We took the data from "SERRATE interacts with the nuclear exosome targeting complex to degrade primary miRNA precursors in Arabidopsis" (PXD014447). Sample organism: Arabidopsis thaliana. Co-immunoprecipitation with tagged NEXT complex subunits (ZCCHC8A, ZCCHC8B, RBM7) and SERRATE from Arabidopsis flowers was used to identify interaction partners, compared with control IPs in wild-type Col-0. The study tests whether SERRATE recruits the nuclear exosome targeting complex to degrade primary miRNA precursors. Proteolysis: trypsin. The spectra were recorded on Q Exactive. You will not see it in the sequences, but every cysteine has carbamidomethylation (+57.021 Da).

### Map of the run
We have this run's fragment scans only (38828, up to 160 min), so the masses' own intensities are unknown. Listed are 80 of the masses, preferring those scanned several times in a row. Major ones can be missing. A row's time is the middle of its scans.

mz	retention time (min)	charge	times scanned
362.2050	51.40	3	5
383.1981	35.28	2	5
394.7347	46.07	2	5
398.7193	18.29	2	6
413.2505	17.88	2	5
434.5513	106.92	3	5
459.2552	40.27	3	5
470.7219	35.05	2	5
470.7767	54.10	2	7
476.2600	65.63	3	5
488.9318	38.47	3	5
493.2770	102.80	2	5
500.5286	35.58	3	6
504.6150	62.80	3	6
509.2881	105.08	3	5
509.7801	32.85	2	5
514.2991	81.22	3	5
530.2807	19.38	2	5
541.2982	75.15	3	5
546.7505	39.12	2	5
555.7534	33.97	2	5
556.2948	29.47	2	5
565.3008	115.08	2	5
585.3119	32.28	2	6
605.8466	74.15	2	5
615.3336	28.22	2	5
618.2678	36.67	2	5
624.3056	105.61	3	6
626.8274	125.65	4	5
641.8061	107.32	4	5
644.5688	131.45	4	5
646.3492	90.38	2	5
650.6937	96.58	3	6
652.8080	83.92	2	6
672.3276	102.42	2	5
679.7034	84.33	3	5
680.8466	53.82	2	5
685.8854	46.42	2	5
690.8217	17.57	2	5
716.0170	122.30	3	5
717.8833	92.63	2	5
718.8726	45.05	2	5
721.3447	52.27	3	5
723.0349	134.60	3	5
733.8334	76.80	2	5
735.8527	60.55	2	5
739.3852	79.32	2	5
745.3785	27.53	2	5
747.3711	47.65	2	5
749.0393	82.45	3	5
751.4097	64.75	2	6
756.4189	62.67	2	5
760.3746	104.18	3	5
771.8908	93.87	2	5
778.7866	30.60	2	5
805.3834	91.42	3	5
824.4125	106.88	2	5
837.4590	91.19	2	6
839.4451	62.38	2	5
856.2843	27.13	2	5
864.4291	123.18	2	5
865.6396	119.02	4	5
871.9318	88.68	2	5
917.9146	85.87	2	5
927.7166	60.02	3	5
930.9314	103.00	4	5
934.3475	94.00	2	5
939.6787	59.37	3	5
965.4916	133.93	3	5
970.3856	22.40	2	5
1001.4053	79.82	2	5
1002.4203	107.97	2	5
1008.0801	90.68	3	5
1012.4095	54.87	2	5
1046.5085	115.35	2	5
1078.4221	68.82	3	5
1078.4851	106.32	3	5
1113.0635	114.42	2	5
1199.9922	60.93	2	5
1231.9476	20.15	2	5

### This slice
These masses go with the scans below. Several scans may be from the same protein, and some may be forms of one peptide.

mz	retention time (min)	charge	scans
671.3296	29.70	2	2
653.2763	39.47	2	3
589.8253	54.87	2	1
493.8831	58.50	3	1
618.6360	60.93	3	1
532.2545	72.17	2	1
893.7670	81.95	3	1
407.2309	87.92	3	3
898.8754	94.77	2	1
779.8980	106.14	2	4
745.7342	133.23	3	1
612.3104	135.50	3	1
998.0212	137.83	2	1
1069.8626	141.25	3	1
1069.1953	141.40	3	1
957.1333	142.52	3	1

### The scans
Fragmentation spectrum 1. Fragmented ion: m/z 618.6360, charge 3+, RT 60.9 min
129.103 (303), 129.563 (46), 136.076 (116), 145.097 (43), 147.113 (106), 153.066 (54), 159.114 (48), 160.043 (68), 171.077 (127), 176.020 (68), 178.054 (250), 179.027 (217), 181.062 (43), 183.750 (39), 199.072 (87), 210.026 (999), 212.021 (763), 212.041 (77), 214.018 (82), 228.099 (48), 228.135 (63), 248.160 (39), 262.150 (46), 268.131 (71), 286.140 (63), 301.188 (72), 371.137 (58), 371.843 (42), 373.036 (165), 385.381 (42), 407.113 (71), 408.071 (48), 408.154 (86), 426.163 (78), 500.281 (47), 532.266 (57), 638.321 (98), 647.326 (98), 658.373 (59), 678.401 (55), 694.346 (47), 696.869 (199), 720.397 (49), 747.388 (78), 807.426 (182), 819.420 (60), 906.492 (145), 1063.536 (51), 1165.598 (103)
Ions assigned:
- 129.103: y1-H2O
- 696.869: y12++
- 807.426: y7
- 906.492: y8
- 147.113: y1
- 1165.598: y10
- 638.321: y11-H2O++
- 647.326: y11++
- 199.072: b2-H2O
- 747.388: y13++
- 819.420: y15++
- 720.397: y6
- 248.160: y2
Top candidate: ESGSTVQCVVSQSEKTK
Assignment confidence: 99%

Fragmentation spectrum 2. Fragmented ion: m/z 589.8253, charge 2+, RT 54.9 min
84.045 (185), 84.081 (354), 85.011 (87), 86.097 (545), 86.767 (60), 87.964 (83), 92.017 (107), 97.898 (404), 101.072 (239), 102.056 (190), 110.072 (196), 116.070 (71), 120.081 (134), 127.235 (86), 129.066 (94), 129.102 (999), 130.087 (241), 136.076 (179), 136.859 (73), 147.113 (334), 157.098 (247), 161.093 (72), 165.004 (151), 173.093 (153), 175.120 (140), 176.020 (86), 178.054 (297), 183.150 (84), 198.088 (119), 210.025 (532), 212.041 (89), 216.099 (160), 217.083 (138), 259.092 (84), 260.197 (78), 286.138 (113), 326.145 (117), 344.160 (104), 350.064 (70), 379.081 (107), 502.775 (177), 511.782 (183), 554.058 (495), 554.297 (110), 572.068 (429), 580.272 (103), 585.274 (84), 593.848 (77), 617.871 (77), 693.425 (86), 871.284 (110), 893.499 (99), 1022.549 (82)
Ions assigned:
- 129.102: a2
- 86.097: Imm-L/I
- 84.081: Imm-K-NH3
- 147.113: y1
- 157.098: b2
- 130.087: y1-NH3
- 102.056: Imm-E
- 84.045: Imm-E-H2O
- 511.782: y9++
- 136.076: Imm-Y
- 502.775: y9-H2O++
- 286.138: b3
- 893.499: y8
- 693.425: y6
- 1022.549: y9
- 260.197: y2
Top candidate: GVEEAKYAALK
Assignment confidence: 98%

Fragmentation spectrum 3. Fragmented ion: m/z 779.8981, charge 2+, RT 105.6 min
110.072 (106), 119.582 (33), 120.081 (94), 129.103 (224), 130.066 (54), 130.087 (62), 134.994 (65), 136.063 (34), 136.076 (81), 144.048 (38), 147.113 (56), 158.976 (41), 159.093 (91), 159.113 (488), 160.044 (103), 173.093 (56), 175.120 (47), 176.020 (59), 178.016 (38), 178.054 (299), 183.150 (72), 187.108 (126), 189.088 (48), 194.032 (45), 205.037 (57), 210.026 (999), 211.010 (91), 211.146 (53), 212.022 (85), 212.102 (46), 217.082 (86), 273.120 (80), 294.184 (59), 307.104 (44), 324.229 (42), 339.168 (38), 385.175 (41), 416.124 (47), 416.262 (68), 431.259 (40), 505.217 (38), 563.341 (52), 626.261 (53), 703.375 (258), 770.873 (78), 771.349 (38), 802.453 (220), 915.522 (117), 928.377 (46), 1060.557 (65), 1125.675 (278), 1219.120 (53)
Ions assigned:
- 1125.675: y11
- 703.375: y7
- 802.453: y8
- 915.522: y9
- 416.262: y4
- 626.261: b6-H2O
- 563.341: y11++
- 175.120: y1
- 416.124: b4-H2O
- 324.229: int. PLL
Top candidate: EGSCPLLVATDVAAR
Assignment confidence: 90%

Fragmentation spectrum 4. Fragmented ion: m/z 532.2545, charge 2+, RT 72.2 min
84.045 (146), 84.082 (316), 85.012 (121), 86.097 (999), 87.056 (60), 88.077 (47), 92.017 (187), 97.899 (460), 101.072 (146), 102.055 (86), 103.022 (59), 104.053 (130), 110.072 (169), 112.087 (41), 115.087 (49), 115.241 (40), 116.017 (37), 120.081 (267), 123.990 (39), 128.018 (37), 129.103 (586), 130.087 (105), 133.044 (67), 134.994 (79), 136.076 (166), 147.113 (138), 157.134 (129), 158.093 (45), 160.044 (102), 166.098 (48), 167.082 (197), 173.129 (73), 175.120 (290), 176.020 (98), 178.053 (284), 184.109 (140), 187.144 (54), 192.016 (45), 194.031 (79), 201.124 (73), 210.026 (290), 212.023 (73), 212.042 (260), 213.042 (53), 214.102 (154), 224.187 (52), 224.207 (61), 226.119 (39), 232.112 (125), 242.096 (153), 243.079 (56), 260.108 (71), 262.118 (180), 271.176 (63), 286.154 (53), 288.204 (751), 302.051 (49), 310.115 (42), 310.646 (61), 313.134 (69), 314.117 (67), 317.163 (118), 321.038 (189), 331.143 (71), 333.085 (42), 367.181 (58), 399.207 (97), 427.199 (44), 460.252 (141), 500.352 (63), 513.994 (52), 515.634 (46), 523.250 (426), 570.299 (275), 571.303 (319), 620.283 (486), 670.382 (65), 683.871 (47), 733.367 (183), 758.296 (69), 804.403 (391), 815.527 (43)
Ions assigned:
- 86.097: Imm-L/I
- 288.204: y2
- 620.283: y5
- 523.250: p-H2O++
- 804.403: y7
- 175.120: y1
- 733.367: y6
- 242.096: b2-H2O
- 84.045: Imm-Q-NH3
- 101.072: a1
- 460.252: y4
- 104.053: Imm-M
- 232.112: a2
- 331.143: b3
- 260.108: b2
- 313.134: b3-H2O
- 758.296: b7-H2O
- 133.044: Imm-C(cam)
- 314.117: b3-NH3
- 271.176: y2-NH3
- 310.646: y5++
- 243.079: b2-NH3
- 158.093: y1-NH3
- 427.199: b4-NH3
- 333.085: int. CGD
- 112.087: Imm-R-NH3
Top candidate: QMAICGDLR
Assignment confidence: 99%

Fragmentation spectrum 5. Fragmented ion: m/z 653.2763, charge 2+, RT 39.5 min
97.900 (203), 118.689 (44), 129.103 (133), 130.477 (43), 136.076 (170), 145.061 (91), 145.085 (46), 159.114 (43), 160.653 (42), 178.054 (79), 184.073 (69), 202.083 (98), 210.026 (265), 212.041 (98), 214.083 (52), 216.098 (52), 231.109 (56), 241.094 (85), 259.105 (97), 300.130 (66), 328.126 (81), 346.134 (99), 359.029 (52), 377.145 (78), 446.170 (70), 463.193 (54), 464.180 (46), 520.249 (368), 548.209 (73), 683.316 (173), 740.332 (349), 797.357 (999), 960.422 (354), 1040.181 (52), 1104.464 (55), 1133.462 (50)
Ions assigned:
- 797.357: y9
- 520.249: y6
- 960.422: y10
- 740.332: y8
- 683.316: y7
- 136.076: Imm-Y
- 346.134: b5
- 202.083: b3
- 259.105: b4
- 145.061: b2
- 241.094: b4-H2O
- 328.126: b5-H2O
- 548.209: b7-H2O
- 184.073: b3-H2O
- 231.109: a4
- 1104.464: y12
Top candidate: SGGGSYGGYGGSSGR
Assignment confidence: 99%

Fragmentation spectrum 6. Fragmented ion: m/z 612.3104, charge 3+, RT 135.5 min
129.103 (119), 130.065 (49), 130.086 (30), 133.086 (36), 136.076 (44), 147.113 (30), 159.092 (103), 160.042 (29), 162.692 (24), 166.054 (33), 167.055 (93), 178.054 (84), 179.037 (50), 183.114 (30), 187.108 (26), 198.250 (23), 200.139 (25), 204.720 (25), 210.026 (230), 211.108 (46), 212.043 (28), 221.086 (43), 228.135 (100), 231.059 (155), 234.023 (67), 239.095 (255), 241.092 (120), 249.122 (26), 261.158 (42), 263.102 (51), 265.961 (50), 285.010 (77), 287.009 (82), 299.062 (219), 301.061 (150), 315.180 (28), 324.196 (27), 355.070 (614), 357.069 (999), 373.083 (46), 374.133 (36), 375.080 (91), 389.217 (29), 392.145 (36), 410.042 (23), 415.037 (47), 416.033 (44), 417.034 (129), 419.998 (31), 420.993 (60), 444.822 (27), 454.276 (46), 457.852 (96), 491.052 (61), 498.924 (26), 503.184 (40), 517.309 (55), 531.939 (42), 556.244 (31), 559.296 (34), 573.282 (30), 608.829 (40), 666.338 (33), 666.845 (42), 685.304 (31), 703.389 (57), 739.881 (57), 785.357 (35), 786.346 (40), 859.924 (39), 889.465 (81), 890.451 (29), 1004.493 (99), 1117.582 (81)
Ions assigned:
- 129.103: y1-H2O
- 159.092: Imm-W
- 228.135: b2
- 1004.493: y7
- 1117.582: y8
- 889.465: y6
- 739.881: y11++
- 703.389: y5
- 517.309: y4
- 211.108: b2-NH3
- 261.158: y2
- 666.845: y10++ isotope
- 608.829: y9++
- 859.924: y13-NH3++
- 559.296: y8++
- 666.338: y10++
- 130.086: y1-NH3
- 147.113: y1
- 389.217: y3
- 200.139: a2
Top candidate: VQEFDVLDWWKQNK
Assignment confidence: 99%

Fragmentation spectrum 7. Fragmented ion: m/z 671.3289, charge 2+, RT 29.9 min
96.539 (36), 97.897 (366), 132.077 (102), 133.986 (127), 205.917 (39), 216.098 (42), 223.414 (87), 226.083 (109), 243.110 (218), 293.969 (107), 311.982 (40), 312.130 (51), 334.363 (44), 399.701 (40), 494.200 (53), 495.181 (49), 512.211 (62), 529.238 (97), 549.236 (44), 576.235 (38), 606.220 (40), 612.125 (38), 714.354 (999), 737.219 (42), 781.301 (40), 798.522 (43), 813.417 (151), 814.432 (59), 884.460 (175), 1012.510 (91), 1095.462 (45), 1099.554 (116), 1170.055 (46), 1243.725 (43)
Ions assigned:
- 714.354: y7
- 243.110: b2
- 884.460: y9
- 813.417: y8
- 1099.554: y11
- 226.083: b2-NH3
- 529.238: b5
- 1012.510: y10
- 512.211: b5-NH3
- 312.130: b3-H2O
- 216.098: int. QS
Top candidate: NQSQAVPGSSNPR
Assignment confidence: 90%

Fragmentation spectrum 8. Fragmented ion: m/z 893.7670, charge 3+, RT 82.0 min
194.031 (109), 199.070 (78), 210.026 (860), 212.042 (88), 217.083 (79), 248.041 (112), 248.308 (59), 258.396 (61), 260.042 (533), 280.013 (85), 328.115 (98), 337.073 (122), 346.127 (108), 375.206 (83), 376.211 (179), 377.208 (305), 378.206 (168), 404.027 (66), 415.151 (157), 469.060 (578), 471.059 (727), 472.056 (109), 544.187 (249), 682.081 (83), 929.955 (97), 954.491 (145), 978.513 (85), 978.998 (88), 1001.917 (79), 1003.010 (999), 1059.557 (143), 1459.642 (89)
Ions assigned:
- 1003.010: y20++
- 544.187: b5-H2O
- 415.151: b4-H2O
- 954.491: y19++
- 1059.557: y21++
- 346.127: b3
- 328.115: b3-H2O
- 217.083: b2
- 199.070: b2-H2O
Top candidate: (+42.01)-SSESEIPPLSSSTAAAEESGEKTSKK
Assignment confidence: 60%

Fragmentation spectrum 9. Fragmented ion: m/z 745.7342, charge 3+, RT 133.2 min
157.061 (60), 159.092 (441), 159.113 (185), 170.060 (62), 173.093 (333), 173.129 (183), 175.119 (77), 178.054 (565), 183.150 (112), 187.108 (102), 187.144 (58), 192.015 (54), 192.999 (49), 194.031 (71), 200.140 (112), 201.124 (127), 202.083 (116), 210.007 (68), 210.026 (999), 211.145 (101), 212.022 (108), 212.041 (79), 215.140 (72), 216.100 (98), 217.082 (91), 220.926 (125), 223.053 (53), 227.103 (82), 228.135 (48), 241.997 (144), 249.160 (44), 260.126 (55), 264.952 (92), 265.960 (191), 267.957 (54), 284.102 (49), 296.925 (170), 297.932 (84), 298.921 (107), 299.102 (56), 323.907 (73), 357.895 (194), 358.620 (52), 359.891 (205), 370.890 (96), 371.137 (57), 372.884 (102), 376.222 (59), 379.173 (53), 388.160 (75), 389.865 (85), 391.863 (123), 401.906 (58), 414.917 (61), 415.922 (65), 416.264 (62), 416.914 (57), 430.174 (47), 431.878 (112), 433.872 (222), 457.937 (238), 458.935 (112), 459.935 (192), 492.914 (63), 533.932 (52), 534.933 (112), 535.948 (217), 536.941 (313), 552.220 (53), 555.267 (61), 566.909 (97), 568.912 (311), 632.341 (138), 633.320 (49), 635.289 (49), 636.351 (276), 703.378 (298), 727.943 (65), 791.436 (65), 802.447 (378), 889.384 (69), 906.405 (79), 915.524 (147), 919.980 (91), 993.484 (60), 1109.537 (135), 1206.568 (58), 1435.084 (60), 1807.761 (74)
Ions assigned:
- 802.447: y8
- 703.378: y7
- 173.129: a2
- 915.524: y9
- 632.341: y6
- 1109.537: b10
- 201.124: b2
- 175.119: y1
- 416.264: y4
- 555.267: b10++
- 1206.568: b11
Top candidate: SLSLFKEGSCPLLVATDVAAR picked at isotope +1
Assignment confidence: 90%

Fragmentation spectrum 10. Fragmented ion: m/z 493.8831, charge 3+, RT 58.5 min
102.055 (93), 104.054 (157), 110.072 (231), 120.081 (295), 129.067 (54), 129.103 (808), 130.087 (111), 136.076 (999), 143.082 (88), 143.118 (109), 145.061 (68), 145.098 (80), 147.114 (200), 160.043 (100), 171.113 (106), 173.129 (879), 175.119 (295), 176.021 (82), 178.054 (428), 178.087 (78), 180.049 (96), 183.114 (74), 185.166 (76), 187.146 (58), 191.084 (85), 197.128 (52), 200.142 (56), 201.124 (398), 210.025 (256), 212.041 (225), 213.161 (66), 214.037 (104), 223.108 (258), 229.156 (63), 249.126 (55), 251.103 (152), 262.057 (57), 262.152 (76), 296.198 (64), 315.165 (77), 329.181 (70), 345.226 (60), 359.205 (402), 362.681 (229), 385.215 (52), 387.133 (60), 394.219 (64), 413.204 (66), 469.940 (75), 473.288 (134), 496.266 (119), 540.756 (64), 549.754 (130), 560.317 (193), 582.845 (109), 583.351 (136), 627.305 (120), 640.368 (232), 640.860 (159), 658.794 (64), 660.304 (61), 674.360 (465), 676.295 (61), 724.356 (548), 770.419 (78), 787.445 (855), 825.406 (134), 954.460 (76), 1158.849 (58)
Ions assigned:
- 136.076: Imm-Y
- 724.356: y6
- 359.205: y3
- 175.119: y1
- 223.108: a2
- 110.072: Imm-H
- 362.681: y6++
- 104.054: Imm-M
- 251.103: b2
- 825.406: y7
- 549.754: y10++
- 627.305: y5
- 496.266: y4
- 102.055: Imm-E
- 954.460: y8
- 262.152: y2
- 413.204: y7++
- 658.794: y12++
- 540.756: y10-H2O++
Top candidate: YSMGSETPMHPSR
Assignment confidence: 99%
Further peaks fit a co-eluting peptide: SILNSQVAR [z=2] - b2 201.124, y3 345.226, y4 473.288, y5 560.317, y6 674.360, y7 787.445

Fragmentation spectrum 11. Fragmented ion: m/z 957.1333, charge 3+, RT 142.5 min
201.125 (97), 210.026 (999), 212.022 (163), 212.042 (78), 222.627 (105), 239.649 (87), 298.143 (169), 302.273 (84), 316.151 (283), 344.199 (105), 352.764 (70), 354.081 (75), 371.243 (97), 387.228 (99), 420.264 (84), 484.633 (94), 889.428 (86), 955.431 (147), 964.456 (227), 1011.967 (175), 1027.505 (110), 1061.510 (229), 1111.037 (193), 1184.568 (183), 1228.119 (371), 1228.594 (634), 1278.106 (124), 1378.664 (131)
Ions assigned:
- 316.151: b3
- 1061.510: y18++
- 964.456: y8
- 1111.037: y19++
- 1184.568: y20++
- 1011.967: y17++
- 298.143: b3-H2O
- 955.431: y16++
- 1378.664: y24++
- 371.243: y3
- 201.125: b2
Top candidate: LSDVSFVVLDEADRMLDMGFEEPVR
Assignment confidence: 90%

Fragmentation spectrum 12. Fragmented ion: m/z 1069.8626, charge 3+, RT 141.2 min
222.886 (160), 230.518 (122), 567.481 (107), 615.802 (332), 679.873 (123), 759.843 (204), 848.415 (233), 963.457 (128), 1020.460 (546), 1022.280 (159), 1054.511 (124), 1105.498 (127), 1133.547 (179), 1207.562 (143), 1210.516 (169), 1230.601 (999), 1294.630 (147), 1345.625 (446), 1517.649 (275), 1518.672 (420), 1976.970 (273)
Ions assigned:
- 1230.601: y11
- 1020.460: y9
- 1345.625: y12
- 615.802: y11++
- 848.415: y7
- 1133.547: y10
Top candidate: LTFEEGVQMLKEAGVEVDPLGDLNTESER picked at isotope +2
Assignment confidence: 60%

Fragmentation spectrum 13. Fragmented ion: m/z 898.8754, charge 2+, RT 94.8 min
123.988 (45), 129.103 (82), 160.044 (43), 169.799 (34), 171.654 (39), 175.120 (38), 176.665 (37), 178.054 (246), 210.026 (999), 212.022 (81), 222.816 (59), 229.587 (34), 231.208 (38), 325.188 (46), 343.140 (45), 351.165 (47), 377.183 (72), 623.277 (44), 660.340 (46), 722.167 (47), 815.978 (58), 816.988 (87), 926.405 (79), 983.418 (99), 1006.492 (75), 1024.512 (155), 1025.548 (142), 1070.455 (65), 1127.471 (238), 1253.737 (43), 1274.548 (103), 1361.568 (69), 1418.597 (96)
Ions assigned:
- 1127.471: y13
- 1274.548: y14
- 983.418: y11
- 1418.597: y16
- 926.405: y10
- 377.183: y3
- 1361.568: y15
- 1070.455: y12
- 175.120: y1
Top candidate: SSGFGSFGSGGSSGGFGSDR
Assignment confidence: 90%

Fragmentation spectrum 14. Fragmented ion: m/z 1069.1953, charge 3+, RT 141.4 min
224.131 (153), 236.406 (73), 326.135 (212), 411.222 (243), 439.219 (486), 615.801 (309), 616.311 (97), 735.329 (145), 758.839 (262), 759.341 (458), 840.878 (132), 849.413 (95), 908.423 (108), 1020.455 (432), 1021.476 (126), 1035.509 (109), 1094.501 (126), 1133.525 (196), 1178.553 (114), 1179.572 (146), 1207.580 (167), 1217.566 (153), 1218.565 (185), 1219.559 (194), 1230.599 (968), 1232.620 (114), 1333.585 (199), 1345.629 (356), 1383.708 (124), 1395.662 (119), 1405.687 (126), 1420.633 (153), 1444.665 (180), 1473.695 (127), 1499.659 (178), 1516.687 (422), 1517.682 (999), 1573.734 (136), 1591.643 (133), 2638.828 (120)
Ions assigned:
- 1230.599: y11
- 1020.455: y9
- 1345.629: y12
- 615.801: y11++
- 1133.525: y10
- 1444.665: y13
- 1179.572: b22++
- 735.329: y6
- 1573.734: y14
- 1405.687: b12
Top candidate: LTFEEGVQMLKEAGVEVDPLGDLNTESER
Assignment confidence: 90%

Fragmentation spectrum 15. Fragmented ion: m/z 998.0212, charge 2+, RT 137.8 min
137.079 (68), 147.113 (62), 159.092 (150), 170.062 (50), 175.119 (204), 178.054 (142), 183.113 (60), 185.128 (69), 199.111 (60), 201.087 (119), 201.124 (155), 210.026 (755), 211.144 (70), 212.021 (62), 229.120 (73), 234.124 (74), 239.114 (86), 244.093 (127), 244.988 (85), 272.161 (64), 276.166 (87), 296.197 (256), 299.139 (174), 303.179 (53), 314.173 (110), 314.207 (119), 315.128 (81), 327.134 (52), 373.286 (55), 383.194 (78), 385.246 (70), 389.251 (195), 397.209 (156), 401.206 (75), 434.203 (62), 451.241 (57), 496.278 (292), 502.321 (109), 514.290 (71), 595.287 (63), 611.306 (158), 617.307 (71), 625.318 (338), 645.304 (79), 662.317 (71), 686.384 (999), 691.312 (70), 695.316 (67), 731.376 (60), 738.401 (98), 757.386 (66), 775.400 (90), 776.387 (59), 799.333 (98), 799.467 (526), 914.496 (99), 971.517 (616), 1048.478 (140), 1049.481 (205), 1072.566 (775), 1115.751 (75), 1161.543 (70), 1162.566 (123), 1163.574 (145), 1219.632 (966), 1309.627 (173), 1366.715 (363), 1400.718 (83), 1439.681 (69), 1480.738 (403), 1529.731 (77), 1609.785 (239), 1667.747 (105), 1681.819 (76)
Ions assigned:
- 686.384: y6
- 1219.632: y11
- 1072.566: y10
- 971.517: y9
- 799.467: y7
- 1480.738: y13
- 1366.715: y12
- 496.278: b5-H2O
- 296.197: b3-H2O
- 1609.785: y14
- 175.119: y1
- 389.251: y3
- 611.306: b6-NH3
- 397.209: int. DIPA
- 201.124: b2
- 244.093: int. EN
- 201.087: int. AE
- 314.207: b3
- 314.173: int. LAE
- 914.496: y8
- 775.400: b7
- 276.166: y2
- 315.128: int. AEN
- 383.194: int. GDIP
- 401.206: int. SLAE
- 229.120: int. DI
- 514.290: b5
- 385.246: b4
- 211.144: int. IP
- 185.128: int. LA
- 757.386: b7-H2O
- 272.161: int. SLA
- 183.113: b2-H2O
Top candidate: LSLAENFFTGDIPAEITR picked at isotope +1
Assignment confidence: 50%
Other contenders: LSIAENFFTGDIPAEITR picked at isotope +1, probability 50%

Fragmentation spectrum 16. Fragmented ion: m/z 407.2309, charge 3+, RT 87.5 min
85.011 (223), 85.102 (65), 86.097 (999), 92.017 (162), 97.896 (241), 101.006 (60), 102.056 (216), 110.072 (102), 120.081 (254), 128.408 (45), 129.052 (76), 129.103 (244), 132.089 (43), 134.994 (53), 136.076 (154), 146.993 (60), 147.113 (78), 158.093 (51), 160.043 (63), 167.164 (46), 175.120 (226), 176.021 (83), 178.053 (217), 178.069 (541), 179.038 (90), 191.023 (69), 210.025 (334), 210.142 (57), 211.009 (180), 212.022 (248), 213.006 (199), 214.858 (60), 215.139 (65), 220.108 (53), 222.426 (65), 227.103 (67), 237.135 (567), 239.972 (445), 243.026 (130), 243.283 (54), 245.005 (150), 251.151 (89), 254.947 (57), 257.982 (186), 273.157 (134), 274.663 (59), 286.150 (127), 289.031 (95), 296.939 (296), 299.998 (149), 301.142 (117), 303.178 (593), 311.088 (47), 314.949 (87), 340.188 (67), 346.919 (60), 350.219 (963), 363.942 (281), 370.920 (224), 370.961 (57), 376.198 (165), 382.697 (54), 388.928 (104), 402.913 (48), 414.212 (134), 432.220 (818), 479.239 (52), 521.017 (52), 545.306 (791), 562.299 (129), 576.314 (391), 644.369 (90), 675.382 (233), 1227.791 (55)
Ions assigned:
- 86.097: Imm-L/I
- 350.219: b3
- 432.220: y3
- 545.306: y4
- 303.178: y2
- 237.135: b2
- 576.314: b5
- 675.382: b6
- 175.120: y1
- 102.056: Imm-E
- 414.212: y3-H2O
- 273.157: y4++
- 286.150: y2-NH3
- 110.072: Imm-H
- 644.369: y5
- 251.151: int. HI
- 340.188: int. IPE
- 227.103: int. PE
- 158.093: y1-NH3
Top candidate: VHIPEVLEQR
Assignment confidence: 99%

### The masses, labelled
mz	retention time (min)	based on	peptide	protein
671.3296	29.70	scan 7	NQSQAVPGSSNPR	CKL3
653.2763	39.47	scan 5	SGGGSYGGYGGSSGR	RH9
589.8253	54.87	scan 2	GVEEAKYAALK	RH5
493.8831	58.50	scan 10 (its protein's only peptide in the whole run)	YSMGSETPMHPSR	At4g08350 (rests on one peptide)
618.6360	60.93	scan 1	ESGSTVQCVVSQSEKTK	IBI1
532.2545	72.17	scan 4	QMAICGDLR	IBI1
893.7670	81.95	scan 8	(+42.01)-SSESEIPPLSSSTAAAEESGEKTSKK (uncertain)	IBI1, if the peptide is right
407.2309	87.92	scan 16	VHIPEVLEQR	IBI1
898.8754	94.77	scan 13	SSGFGSFGSGGSSGGFGSDR	RH9
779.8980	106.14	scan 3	EGSCPLLVATDVAAR	RH5
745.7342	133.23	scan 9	SLSLFKEGSCPLLVATDVAAR picked at isotope +1	RH5
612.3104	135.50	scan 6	VQEFDVLDWWKQNK	HAT
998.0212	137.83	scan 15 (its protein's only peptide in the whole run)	LSLAENFFTGDIPAEITR picked at isotope +1 (I or L uncertain)	hypothetical protein (A0A5S9XMG2) (rests on one peptide)
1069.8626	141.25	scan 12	LTFEEGVQMLKEAGVEVDPLGDLNTESER picked at isotope +2 (uncertain)	IBI1, if the peptide is right
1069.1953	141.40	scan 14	LTFEEGVQMLKEAGVEVDPLGDLNTESER	IBI1
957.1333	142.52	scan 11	LSDVSFVVLDEADRMLDMGFEEPVR	RH5

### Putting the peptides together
- Scans 1, 4, 14 and 16: 4 peptides of Aspartate--tRNA ligase 2, cytoplasmic (IBI1, Q9M084). These scans cover residues 133-149, 312-320, 403-431 and 489-498 of its 558 residues. Scans 8 and 12 may belong here too.
- Scans 2, 3, 9 and 11: 4 peptides of DEAD-box ATP-dependent RNA helicase 5 (RH5, Q9C551). These scans cover residues 106-116, 263-287 and 408-428 of its 537 residues.
- Scans 5 and 13: 2 peptides of DEAD-box ATP-dependent RNA helicase 9, mitochondrial (RH9, Q9LUW6). These scans cover residues 530-544 and 569-588 of its 610 residues.